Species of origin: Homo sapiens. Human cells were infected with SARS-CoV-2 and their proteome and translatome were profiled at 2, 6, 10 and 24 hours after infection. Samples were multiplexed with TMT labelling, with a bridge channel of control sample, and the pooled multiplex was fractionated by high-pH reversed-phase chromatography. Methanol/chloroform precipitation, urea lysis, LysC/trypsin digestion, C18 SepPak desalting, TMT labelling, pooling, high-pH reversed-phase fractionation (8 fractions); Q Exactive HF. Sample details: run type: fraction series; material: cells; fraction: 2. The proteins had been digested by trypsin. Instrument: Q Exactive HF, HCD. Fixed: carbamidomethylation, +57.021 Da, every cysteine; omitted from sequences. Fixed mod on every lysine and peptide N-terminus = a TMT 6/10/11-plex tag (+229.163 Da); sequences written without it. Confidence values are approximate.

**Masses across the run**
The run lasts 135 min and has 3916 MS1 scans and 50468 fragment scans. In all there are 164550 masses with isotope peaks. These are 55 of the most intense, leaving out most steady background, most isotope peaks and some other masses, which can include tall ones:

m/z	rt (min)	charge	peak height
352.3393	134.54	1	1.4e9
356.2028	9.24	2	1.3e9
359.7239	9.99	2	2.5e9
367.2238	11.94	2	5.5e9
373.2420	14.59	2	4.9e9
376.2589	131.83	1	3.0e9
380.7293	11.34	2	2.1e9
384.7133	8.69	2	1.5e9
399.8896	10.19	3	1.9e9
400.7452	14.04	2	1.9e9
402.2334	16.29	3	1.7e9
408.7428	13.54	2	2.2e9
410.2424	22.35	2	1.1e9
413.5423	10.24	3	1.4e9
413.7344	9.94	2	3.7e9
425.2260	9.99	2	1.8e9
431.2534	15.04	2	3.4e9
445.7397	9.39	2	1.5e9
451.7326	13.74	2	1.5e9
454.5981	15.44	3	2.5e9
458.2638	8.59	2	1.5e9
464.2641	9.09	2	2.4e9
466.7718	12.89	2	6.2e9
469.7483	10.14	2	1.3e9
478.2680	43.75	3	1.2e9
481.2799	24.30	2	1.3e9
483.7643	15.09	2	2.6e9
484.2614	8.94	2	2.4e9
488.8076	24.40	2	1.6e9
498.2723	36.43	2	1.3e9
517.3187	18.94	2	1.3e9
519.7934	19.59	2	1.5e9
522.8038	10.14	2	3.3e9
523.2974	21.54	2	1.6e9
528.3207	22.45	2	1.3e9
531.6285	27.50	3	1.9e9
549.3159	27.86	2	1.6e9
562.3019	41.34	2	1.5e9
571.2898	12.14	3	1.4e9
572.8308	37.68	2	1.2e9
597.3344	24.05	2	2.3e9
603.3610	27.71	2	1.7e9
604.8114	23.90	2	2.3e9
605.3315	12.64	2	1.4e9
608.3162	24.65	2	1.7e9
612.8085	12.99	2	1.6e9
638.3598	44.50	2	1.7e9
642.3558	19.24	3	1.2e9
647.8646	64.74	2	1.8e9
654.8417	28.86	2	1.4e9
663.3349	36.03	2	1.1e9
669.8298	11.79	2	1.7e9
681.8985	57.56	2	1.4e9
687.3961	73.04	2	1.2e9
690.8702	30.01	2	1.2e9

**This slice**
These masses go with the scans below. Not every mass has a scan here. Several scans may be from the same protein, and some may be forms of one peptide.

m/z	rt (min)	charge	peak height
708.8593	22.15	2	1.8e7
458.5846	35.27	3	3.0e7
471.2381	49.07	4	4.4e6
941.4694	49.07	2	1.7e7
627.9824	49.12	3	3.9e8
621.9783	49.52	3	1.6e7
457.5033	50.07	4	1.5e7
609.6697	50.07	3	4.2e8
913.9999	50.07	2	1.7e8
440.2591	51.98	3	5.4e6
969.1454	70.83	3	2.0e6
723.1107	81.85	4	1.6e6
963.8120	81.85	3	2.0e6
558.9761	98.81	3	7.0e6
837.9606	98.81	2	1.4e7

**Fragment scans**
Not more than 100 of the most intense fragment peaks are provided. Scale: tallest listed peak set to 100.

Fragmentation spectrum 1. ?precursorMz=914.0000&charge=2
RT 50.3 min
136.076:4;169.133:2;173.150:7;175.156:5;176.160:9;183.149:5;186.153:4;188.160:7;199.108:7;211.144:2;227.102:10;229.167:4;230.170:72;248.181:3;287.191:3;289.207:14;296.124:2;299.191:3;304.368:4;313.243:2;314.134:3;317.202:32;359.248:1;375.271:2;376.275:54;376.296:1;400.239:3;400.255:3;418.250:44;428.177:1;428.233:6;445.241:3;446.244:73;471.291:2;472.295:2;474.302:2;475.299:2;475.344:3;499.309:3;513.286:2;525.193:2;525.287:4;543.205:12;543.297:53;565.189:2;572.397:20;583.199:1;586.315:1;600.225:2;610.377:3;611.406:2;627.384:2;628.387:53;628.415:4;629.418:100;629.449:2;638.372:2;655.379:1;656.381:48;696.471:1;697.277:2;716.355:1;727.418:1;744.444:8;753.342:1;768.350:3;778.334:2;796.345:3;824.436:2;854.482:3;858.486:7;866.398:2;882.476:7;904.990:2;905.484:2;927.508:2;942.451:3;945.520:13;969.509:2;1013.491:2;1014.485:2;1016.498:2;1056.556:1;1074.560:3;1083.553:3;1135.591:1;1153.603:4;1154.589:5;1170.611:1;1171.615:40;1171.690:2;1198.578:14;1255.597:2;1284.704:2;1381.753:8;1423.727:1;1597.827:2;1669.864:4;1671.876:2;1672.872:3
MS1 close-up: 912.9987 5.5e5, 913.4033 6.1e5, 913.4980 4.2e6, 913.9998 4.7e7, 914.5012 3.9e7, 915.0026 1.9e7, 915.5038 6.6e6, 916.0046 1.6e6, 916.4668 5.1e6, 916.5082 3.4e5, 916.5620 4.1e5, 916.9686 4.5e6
Best match: SEPIPESNDGPVK, 99%
Ion assignments: 376.275 y1 | 475.344 y2 | 572.397 y3 | 629.418 y4 | 744.444 y5 | 858.486 y6 | 945.520 y7 | 1074.560 y8 | 1171.615 y9 | 586.315 y9^2 | 1284.704 y10 | 1381.753 y11 | 317.202 b1 | 446.244 b2 | 543.297 b3 | 656.381 b4 | 882.476 b6 | 969.509 b7 | 1083.553 b8 | 1198.578 b9 | 1255.597 b10 | 359.248 y1-17 | 611.406 y4-18 | 727.418 y5-17 | 927.508 y7-18 | 1056.556 y8-18 | 1153.603 y9-18 | 1154.589 y9-17 | 428.233 b2-18 | 525.287 b3-18 | 638.372 b4-18 | 289.207 a1 | 418.250 a2 | 628.387 a4 | 854.482 a6 | 904.990 precursor-18^2 | 905.484 precursor-17^2 | 183.149 internal PI-28 | 199.108 internal EP-28 | 211.144 internal PI | 227.102 internal EP | 296.124 internal PES-18 | 314.134 internal PES | 428.177 internal PESN | 543.205 internal PESND | 600.225 internal PESNDG | 230.170 intact tag

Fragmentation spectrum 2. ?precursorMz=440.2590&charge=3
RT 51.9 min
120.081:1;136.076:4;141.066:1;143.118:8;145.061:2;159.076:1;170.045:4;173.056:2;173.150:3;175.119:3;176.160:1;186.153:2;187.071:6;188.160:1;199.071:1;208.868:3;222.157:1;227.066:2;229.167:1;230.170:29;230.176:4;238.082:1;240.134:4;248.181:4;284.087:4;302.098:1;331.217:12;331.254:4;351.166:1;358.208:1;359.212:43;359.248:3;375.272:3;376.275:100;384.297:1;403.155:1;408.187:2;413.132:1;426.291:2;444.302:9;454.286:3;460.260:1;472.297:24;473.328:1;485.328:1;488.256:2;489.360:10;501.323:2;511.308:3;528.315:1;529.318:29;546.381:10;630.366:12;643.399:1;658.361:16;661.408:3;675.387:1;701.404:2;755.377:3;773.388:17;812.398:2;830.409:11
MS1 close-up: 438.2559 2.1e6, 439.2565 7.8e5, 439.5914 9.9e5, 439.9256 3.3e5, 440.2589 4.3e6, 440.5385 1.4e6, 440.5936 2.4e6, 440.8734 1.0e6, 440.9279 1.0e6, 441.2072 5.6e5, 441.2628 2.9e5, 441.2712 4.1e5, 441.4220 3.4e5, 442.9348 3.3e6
Best match: ELGEDGLK, 99%
Ion assignments: 376.275 y1 | 489.360 y2 | 546.381 y3 | 661.408 y4 | 359.212 b1 | 472.297 b2 | 529.318 b3 | 658.361 b4 | 773.388 b5 | 830.409 b6 | 359.248 y1-17 | 643.399 y4-18 | 454.286 b2-18 | 511.308 b3-18 | 755.377 b5-18 | 812.398 b6-18 | 331.217 a1 | 444.302 a2 | 501.323 a3 | 630.366 a4 | 145.061 internal DG-28 | 159.076 internal GE-28 | 173.056 internal DG | 187.071 internal GE | 284.087 internal GED-18 | 302.098 internal GED | 230.170 intact tag

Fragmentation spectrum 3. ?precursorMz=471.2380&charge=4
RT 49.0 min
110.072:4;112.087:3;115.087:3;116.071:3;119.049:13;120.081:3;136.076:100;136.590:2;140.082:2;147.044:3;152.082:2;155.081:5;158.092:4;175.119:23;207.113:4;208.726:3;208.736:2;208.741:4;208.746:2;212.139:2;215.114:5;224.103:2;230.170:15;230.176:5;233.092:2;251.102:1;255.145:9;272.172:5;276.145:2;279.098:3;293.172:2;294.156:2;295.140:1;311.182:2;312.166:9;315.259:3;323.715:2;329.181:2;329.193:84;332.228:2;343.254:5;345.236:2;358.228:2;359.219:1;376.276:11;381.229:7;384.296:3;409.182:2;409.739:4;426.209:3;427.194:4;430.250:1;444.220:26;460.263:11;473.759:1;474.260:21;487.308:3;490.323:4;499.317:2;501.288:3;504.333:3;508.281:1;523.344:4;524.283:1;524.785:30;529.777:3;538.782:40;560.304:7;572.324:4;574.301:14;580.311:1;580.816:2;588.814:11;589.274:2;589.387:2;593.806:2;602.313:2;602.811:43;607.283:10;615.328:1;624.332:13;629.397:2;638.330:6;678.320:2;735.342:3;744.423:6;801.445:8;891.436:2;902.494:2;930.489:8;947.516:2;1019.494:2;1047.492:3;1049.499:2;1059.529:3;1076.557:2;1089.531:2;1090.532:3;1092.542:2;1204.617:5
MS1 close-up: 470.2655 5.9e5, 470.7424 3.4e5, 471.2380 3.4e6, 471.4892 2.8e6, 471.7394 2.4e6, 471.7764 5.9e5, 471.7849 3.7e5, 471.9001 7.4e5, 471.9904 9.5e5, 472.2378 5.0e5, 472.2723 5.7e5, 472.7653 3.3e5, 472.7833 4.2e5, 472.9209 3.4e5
Best match: IFRDGEEAGAYDGPR, 99%
Ion assignments: 175.119 y1 | 272.172 y2 | 136.590 y2^2 | 329.193 y3 | 444.220 y4 | 607.283 y5 | 678.320 y6 | 735.342 y7 | 343.254 b1 | 490.323 b2 | 323.715 b3^2 | 381.229 b4^2 | 409.739 b5^2 | 947.516 b6 | 474.260 b6^2 | 1076.557 b7 | 538.782 b7^2 | 574.301 b8^2 | 1204.617 b9 | 602.811 b9^2 | 638.330 b10^2 | 158.092 y1-17 | 255.145 y2-17 | 311.182 y3-18 | 312.166 y3-17 | 426.209 y4-18 | 427.194 y4-17 | 589.274 y5-18 | 295.140 y5-18^2 | 629.397 b3-17 | 744.423 b4-17 | 801.445 b5-17 | 930.489 b6-17 | 1059.529 b7-17 | 529.777 b7-18^2 | 593.806 b9-18^2 | 315.259 a1 | 155.081 internal GP | 251.102 internal YD-28 | 279.098 internal YD | 112.087 immonium R-17 | 120.081 immonium F | 136.076 immonium Y | 230.170 intact tag

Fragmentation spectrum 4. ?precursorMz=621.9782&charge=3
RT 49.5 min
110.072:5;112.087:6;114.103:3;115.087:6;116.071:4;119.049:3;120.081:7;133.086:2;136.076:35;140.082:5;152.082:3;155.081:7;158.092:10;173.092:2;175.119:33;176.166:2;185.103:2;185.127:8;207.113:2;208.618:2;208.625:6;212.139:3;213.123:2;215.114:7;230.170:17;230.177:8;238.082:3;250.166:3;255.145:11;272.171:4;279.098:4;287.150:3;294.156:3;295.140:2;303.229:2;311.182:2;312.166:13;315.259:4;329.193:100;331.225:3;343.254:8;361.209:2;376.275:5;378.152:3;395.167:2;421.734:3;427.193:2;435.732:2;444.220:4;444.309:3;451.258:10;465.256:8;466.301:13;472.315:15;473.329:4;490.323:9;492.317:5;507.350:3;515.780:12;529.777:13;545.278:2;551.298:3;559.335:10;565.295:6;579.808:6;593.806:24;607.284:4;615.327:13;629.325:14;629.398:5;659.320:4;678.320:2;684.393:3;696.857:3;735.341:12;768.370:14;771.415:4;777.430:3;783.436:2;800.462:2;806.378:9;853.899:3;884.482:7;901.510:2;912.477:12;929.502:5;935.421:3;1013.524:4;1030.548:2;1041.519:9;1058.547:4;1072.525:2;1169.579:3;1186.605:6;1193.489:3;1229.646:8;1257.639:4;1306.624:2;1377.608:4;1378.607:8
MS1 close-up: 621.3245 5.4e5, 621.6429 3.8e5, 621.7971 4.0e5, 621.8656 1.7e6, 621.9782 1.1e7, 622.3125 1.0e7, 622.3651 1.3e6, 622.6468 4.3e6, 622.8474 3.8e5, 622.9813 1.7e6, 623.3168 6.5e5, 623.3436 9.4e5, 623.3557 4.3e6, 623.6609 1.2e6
Relative to scan 3, the neutral mass is about 18.01 Da lighter. The peaks in common include scan 3's b2, y1, y2, y3, y4, y5, y6 and y7. Shifted by that mass, divided by the ion's charge: scan 3's b6 to 929.502, b6^2 to 465.256, b7 to 1058.547, b7^2 to 529.777, b8^2 to 565.295.
Best match: IFRD(-h2o)GEEAGAYDGPR, 85%
Ion assignments: 175.119 y1 | 272.171 y2 | 329.193 y3 | 444.220 y4 | 607.284 y5 | 678.320 y6 | 735.341 y7 | 806.378 y8 | 935.421 y9 | 343.254 b1 | 490.323 b2 | 800.462 b5 | 929.502 b6 | 465.256 b6^2 | 1058.547 b7 | 529.777 b7^2 | 565.295 b8^2 | 1186.605 b9 | 593.806 b9^2 | 1257.639 b10 | 629.325 b10^2 | 768.370 b12^2 | 158.092 y1-17 | 255.145 y2-17 | 311.182 y3-18 | 312.166 y3-17 | 427.193 y4-17 | 295.140 y5-18^2 | 472.315 b2-18 | 629.398 b3-17 | 783.436 b5-17 | 912.477 b6-17 | 1041.519 b7-17 | 1169.579 b9-17 | 315.259 a1 | 901.510 a6 | 1030.548 a7 | 1229.646 a10 | 155.081 internal GP | 279.098 internal YD | 112.087 immonium R-17 | 120.081 immonium F | 136.076 immonium Y | 230.170 intact tag

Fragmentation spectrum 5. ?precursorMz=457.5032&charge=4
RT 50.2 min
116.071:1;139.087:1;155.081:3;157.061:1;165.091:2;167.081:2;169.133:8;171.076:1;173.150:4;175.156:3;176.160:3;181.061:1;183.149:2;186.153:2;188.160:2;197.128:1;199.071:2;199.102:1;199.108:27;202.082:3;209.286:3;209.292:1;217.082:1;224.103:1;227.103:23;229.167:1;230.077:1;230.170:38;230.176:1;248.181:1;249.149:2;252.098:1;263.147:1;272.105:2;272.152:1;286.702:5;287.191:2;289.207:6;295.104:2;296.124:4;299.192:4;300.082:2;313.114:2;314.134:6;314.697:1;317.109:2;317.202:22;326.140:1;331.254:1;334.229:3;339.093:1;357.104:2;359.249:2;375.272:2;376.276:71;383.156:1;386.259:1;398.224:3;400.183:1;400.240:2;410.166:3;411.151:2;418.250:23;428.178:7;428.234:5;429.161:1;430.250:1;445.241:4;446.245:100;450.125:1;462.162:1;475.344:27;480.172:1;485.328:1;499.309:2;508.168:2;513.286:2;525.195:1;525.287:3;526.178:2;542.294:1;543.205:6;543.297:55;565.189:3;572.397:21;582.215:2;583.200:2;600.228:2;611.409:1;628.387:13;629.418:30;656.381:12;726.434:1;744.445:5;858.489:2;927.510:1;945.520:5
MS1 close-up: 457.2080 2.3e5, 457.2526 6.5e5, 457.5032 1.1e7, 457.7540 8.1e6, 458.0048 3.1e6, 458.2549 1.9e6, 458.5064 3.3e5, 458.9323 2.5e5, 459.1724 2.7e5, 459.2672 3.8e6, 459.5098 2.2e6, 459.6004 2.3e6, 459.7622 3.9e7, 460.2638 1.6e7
The same neutral mass as scan 1, in a different charge state and at about the same time. The peaks in common include scan 1's b4, y1, y2, y3, y4, y5, y6 and y7.
Best match: SEPIPESNDGPVK, 99%
Ion assignments: 376.276 y1 | 475.344 y2 | 572.397 y3 | 286.702 y3^2 | 629.418 y4 | 744.445 y5 | 858.489 y6 | 945.520 y7 | 317.202 b1 | 446.245 b2 | 543.297 b3 | 656.381 b4 | 359.249 y1-17 | 611.409 y4-18 | 726.434 y5-18 | 927.510 y7-18 | 428.234 b2-18 | 525.287 b3-18 | 289.207 a1 | 418.250 a2 | 628.387 a4 | 155.081 internal GP | 169.133 internal PV-28 | 197.128 internal PV | 199.071 internal ES-18 | 199.108 internal EP-28 | 202.082 internal SN | 217.082 internal ES | 227.103 internal EP | 230.077 internal ND | 296.124 internal PES-18 | 314.134 internal PES | 317.109 internal SND | 428.178 internal PESN | 543.205 internal PESND | 600.228 internal PESNDG | 230.170 intact tag

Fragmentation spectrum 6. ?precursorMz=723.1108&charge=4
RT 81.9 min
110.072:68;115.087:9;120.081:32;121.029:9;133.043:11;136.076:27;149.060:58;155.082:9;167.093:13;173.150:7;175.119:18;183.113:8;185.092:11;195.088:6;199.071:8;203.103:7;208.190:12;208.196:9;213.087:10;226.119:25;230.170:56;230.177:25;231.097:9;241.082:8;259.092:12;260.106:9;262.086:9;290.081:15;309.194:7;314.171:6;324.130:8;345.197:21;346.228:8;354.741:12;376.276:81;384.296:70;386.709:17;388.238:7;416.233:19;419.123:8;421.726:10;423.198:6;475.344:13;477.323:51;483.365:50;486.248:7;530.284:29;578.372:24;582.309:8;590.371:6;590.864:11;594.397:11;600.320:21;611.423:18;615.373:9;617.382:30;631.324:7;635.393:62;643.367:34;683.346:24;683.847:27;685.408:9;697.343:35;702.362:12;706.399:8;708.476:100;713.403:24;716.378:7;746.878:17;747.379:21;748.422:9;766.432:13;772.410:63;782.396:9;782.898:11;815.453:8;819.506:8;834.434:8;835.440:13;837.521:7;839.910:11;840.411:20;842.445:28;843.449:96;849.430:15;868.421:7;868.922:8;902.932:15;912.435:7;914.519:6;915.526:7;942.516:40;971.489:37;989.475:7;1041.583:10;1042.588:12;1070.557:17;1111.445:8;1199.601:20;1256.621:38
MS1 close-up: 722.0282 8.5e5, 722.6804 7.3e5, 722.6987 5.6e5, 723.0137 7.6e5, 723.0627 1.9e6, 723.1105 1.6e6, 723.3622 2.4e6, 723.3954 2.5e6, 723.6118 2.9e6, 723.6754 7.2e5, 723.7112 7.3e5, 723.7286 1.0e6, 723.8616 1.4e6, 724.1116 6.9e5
Best match: DAPSLEEVEGHVADGSATEMGTTK, 99%
Ion assignments: 376.276 y1 | 477.323 y2 | 578.372 y3 | 635.393 y4 | 766.432 y5 | 345.197 b1 | 416.233 b2 | 600.320 b4 | 713.403 b5 | 842.445 b6 | 971.489 b7 | 1070.557 b8 | 1199.601 b9 | 1256.621 b10 | 697.343 b11^2 | 746.878 b12^2 | 782.396 b13^2 | 839.910 b14^2 | 868.421 b15^2 | 617.382 y4-18 | 309.194 y4-18^2 | 748.422 y5-18 | 582.309 b4-18 | 902.932 b16-18^2 | 388.238 a2 | 685.408 a5 | 324.130 internal EGH | 423.198 internal VEGH | 110.072 immonium H | 230.170 intact tag | 747.379 b12^2 M+1 | 782.898 b13^2 M+1 | 840.411 b14^2 M+1 | 868.922 b15^2 M+1

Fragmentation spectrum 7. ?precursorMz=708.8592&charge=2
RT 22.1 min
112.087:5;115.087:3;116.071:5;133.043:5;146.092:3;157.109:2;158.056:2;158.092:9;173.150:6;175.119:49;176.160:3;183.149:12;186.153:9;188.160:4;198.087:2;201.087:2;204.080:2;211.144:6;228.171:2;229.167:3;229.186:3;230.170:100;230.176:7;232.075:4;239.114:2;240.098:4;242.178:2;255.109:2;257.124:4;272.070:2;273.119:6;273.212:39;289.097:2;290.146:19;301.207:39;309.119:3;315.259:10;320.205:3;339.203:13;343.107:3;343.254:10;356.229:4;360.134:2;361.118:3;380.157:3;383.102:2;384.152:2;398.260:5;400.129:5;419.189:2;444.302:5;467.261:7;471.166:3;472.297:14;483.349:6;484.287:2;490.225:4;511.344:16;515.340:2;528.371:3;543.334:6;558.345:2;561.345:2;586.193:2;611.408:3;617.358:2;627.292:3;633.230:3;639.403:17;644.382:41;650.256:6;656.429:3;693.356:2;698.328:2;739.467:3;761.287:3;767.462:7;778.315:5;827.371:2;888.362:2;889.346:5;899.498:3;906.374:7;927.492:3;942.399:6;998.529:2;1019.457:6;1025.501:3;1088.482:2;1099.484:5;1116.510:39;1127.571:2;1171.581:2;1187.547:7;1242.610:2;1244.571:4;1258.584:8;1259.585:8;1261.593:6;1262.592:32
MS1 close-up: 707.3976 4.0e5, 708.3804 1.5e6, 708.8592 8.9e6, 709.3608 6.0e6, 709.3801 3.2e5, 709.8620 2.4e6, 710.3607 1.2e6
Best match: APLQQCAEDR, 99%
Ion assignments: 175.119 y1 | 290.146 y2 | 419.189 y3 | 490.225 y4 | 650.256 y5 | 778.315 y6 | 906.374 y7 | 1019.457 y8 | 1116.510 y9 | 301.207 b1 | 398.260 b2 | 511.344 b3 | 639.403 b4 | 767.462 b5 | 927.492 b6 | 998.529 b7 | 1127.571 b8 | 157.109 y1-18 | 158.092 y1-17 | 273.119 y2-17 | 633.230 y5-17 | 761.287 y6-17 | 888.362 y7-18 | 889.346 y7-17 | 1099.484 y9-17 | 273.212 a1 | 483.349 a3 | 611.408 a4 | 739.467 a5 | 899.498 a6 | 183.149 internal PL-28 | 201.087 internal AE | 204.080 internal CA-28 | 211.144 internal PL | 232.075 internal CA | 257.124 internal QQ | 289.097 internal QC | 339.203 internal PLQ | 343.107 internal CAE-18 | 360.134 internal QCA | 361.118 internal CAE | 467.261 internal PLQQ | 627.292 internal PLQQC | 698.328 internal PLQQCA | 112.087 immonium R-17 | 133.043 immonium C(cam) | 230.170 intact tag

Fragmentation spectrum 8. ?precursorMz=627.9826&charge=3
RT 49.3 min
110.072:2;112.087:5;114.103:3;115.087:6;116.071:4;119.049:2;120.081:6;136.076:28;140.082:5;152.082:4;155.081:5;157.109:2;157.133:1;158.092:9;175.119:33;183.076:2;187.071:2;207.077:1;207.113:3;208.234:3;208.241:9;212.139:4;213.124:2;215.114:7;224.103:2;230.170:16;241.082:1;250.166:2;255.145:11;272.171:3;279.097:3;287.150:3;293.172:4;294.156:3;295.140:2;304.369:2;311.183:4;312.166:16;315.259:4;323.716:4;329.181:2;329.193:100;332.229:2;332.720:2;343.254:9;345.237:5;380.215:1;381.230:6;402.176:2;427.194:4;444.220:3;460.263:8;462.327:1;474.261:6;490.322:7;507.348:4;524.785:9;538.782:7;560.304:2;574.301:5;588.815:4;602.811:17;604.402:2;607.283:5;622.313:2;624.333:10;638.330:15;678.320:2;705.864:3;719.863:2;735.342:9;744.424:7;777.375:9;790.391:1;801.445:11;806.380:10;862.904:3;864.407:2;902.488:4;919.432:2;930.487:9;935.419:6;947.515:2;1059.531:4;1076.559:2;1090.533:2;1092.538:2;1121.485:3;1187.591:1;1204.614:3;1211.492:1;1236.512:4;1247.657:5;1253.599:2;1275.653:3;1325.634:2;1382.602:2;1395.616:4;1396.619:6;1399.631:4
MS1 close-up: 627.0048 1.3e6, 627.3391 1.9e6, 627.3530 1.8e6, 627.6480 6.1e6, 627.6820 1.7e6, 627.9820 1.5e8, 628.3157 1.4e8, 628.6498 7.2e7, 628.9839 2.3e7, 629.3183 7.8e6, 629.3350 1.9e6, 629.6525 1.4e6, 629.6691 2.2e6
Same neutral mass as scan 3, in a different charge state and at about the same time. Recurring here: scan 3's b10^2, y1, y2, y3, y4, y5, y6 and y7.
Best match: IFRDGEEAGAYDGPR, 99%
Ion assignments: 175.119 y1 | 272.171 y2 | 329.193 y3 | 444.220 y4 | 607.283 y5 | 678.320 y6 | 735.342 y7 | 806.380 y8 | 935.419 y9 | 1121.485 y11 | 1236.512 y12 | 343.254 b1 | 490.322 b2 | 323.716 b3^2 | 381.230 b4^2 | 947.515 b6 | 474.261 b6^2 | 1076.559 b7 | 538.782 b7^2 | 574.301 b8^2 | 1204.614 b9 | 602.811 b9^2 | 1275.653 b10 | 638.330 b10^2 | 719.863 b11^2 | 777.375 b12^2 | 157.109 y1-18 | 158.092 y1-17 | 255.145 y2-17 | 311.183 y3-18 | 312.166 y3-17 | 427.194 y4-17 | 295.140 y5-18^2 | 744.424 b4-17 | 801.445 b5-17 | 930.487 b6-17 | 1059.531 b7-17 | 1187.591 b9-17 | 315.259 a1 | 462.327 a2 | 1247.657 a10 | 155.081 internal GP | 187.071 internal GE | 279.097 internal YD | 112.087 immonium R-17 | 120.081 immonium F | 136.076 immonium Y | 230.170 intact tag

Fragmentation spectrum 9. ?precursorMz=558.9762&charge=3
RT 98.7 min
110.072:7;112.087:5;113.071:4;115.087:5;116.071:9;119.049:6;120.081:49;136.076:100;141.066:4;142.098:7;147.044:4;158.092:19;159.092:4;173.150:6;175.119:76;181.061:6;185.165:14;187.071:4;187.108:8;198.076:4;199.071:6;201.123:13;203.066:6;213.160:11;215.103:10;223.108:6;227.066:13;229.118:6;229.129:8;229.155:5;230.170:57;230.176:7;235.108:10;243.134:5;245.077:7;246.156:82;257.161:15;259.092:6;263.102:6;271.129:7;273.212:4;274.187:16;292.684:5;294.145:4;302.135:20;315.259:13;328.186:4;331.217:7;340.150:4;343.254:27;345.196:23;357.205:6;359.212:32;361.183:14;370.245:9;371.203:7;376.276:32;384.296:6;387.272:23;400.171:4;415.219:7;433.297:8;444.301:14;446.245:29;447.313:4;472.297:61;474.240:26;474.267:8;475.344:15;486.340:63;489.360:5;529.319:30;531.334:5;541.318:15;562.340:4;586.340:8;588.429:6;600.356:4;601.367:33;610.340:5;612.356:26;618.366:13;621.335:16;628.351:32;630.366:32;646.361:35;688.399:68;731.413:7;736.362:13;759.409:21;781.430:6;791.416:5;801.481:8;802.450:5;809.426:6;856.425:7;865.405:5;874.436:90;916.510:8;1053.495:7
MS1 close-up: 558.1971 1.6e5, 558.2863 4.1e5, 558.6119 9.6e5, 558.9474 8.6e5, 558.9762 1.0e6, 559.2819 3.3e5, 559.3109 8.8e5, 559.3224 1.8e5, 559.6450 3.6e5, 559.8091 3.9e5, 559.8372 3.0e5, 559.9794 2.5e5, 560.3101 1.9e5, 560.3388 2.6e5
Best match: LEGTEDLSDVLVR, 99%
Ion assignments: 175.119 y1 | 274.187 y2 | 387.272 y3 | 486.340 y4 | 601.367 y5 | 688.399 y6 | 801.481 y7 | 916.510 y8 | 343.254 b1 | 472.297 b2 | 529.319 b3 | 630.366 b4 | 759.409 b5 | 874.436 b6 | 158.092 y1-17 | 257.161 y2-17 | 370.245 y3-17 | 612.356 b4-18 | 856.425 b6-18 | 315.259 a1 | 444.301 a2 | 731.413 a5 | 185.165 internal VL-28 | 187.071 internal EG | 187.108 internal DV-28 | 201.123 internal LS | 203.066 internal SD | 213.160 internal VL | 215.103 internal DV | 227.066 internal ED-18 | 229.118 internal DL | 245.077 internal ED | 302.135 internal SDV | 328.186 internal DVL | 415.219 internal LSDV | 112.087 immonium R-17 | 230.170 intact tag
Likely also present: ELSSYEDFLDAR (3+, m/z 558.61): 246.156 y2 | 361.183 y3 | 474.267 y4 | 621.335 y5 | 646.361 b4 | 736.362 y6 | 809.426 b5 | 865.405 y7 | 1053.495 b7

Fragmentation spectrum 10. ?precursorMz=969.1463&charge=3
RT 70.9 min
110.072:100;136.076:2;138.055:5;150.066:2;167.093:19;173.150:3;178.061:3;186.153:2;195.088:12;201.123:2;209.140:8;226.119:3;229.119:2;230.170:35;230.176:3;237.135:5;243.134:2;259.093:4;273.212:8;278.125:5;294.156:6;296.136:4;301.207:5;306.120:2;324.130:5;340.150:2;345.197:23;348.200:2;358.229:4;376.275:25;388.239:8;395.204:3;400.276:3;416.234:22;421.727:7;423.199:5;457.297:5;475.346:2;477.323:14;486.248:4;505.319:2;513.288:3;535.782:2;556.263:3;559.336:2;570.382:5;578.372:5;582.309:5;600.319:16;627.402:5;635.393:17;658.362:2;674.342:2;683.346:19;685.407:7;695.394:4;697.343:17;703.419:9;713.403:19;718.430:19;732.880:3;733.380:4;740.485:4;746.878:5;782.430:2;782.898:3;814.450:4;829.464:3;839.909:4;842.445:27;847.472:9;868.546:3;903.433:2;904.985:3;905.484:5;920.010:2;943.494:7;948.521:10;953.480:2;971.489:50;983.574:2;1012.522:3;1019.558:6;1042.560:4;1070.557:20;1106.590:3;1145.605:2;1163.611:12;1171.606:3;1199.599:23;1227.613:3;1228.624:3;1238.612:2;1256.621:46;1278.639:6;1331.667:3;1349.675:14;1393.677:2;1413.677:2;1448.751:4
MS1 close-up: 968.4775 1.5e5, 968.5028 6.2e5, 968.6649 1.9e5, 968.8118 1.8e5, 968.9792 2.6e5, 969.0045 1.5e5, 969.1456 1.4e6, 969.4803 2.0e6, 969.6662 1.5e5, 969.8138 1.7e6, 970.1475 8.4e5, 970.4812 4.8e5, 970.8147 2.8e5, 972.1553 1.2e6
Compared with scan 6, this peptide measures about 16.00 Da heavier. Shared peaks include that scan's b10, b11^2, b12^2, b14^2, y1, y2, y3 and y4. Shifted by that mass: scan 6's y5 to 782.430.
Best match: DAPSLEEVEGHVADGSATEM(ox)GTTK, 99%
Ion assignments: 376.275 y1 | 477.323 y2 | 578.372 y3 | 635.393 y4 | 782.430 y5 | 1012.522 y7 | 1227.613 y10 | 1413.677 y12 | 345.197 b1 | 416.234 b2 | 513.288 b3 | 600.319 b4 | 713.403 b5 | 842.445 b6 | 971.489 b7 | 1070.557 b8 | 1199.599 b9 | 1256.621 b10 | 1393.677 b11 | 697.343 b11^2 | 746.878 b12^2 | 839.909 b14^2 | 718.430 y5-64 | 847.472 y6-64 | 948.521 y7-64 | 1019.558 y8-64 | 1106.590 y9-64 | 1163.611 y10-64 | 1278.639 y11-64 | 1349.675 y12-64 | 1448.751 y13-64 | 582.309 b4-18 | 695.394 b5-18 | 953.480 b7-18 | 1238.612 b10-18 | 388.239 a2 | 685.407 a5 | 814.450 a6 | 943.494 a7 | 1042.560 a8 | 1171.606 a9 | 1228.624 a10 | 167.093 internal GH-28 | 195.088 internal GH | 201.123 internal SL | 209.140 internal HV-28 | 229.119 internal EV | 237.135 internal HV | 243.134 internal LE | 259.093 internal EE | 294.156 internal GHV | 306.120 internal EGH-18 | 324.130 internal EGH | 423.199 internal VEGH | 556.263 internal PSLEE | 110.072 immonium H | 230.170 intact tag

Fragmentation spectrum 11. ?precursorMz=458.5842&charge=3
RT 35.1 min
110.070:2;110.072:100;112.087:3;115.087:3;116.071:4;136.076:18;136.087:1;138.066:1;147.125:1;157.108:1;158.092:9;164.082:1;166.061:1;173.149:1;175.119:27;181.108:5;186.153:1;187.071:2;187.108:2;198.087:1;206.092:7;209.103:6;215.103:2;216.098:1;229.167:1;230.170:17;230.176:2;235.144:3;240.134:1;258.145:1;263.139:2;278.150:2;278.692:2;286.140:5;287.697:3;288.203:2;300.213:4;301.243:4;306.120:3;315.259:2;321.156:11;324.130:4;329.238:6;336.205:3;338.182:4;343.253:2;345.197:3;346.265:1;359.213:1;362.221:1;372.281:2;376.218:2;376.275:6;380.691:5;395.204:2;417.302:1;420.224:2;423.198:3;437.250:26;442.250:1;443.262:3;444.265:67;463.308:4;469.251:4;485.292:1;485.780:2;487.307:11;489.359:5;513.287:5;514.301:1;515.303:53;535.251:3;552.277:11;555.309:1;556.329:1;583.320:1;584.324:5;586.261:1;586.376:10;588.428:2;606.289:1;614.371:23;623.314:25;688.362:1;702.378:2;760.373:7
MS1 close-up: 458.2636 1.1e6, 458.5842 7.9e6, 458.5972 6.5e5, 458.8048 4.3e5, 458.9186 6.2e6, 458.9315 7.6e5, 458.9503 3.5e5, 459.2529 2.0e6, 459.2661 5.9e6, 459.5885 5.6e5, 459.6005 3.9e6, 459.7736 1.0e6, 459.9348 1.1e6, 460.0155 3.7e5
Best match: VDAVHADVYR, 99%
Ion assignments: 175.119 y1 | 338.182 y2 | 437.250 y3 | 552.277 y4 | 623.314 y5 | 760.373 y6 | 380.691 y6^2 | 329.238 b1 | 444.265 b2 | 515.303 b3 | 614.371 b4 | 376.218 b5^2 | 469.251 b7^2 | 157.108 y1-18 | 158.092 y1-17 | 321.156 y2-17 | 420.224 y3-17 | 535.251 y4-17 | 606.289 y5-17 | 301.243 a1 | 487.307 a3 | 586.376 a4 | 181.108 internal HA-28 | 187.071 internal DA | 187.108 internal DV-28 | 209.103 internal HA | 215.103 internal DV | 235.144 internal VY-28 | 263.139 internal VY | 286.140 internal DAV | 324.130 internal HAD | 423.198 internal DAVH | 110.072 immonium H | 112.087 immonium R-17 | 136.076 immonium Y | 230.170 intact tag

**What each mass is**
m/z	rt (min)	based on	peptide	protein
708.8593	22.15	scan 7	APLQQCAEDR	NCAPH
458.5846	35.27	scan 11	VDAVHADVYR	NCAPH
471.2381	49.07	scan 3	IFRDGEEAGAYDGPR	PDIA3
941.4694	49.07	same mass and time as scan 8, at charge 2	IFRDGEEAGAYDGPR	PDIA3
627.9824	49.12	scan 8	IFRDGEEAGAYDGPR	PDIA3
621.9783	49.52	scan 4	IFRD(-h2o)GEEAGAYDGPR	PDIA3
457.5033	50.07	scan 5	SEPIPESNDGPVK	PDIA3
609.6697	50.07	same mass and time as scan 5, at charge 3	SEPIPESNDGPVK	PDIA3
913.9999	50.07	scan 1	SEPIPESNDGPVK	PDIA3
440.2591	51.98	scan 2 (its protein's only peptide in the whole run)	ELGEDGLK	ALDH1B1 (rests on one peptide)
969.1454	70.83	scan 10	DAPSLEEVEGHVADGSATEM(ox)GTTK	NCAPH
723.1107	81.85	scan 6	DAPSLEEVEGHVADGSATEMGTTK	NCAPH
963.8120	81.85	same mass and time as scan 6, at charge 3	DAPSLEEVEGHVADGSATEMGTTK	NCAPH
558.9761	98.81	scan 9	LEGTEDLSDVLVR	NCAPH
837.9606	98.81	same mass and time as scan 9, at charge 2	LEGTEDLSDVLVR	NCAPH

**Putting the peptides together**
- Scans 1, 3, 4, 5 and 8: 2 peptides of Protein disulfide-isomerase A3 (PDIA3, P30101). These scans cover residues 105-119 and 367-379 of its 505 residues.
- Scans 6, 7, 9, 10 and 11: 4 peptides of Condensin complex subunit 2 (NCAPH, Q15003). These scans cover residues 169-178, 186-209, 304-313 and 726-738 of its 741 residues.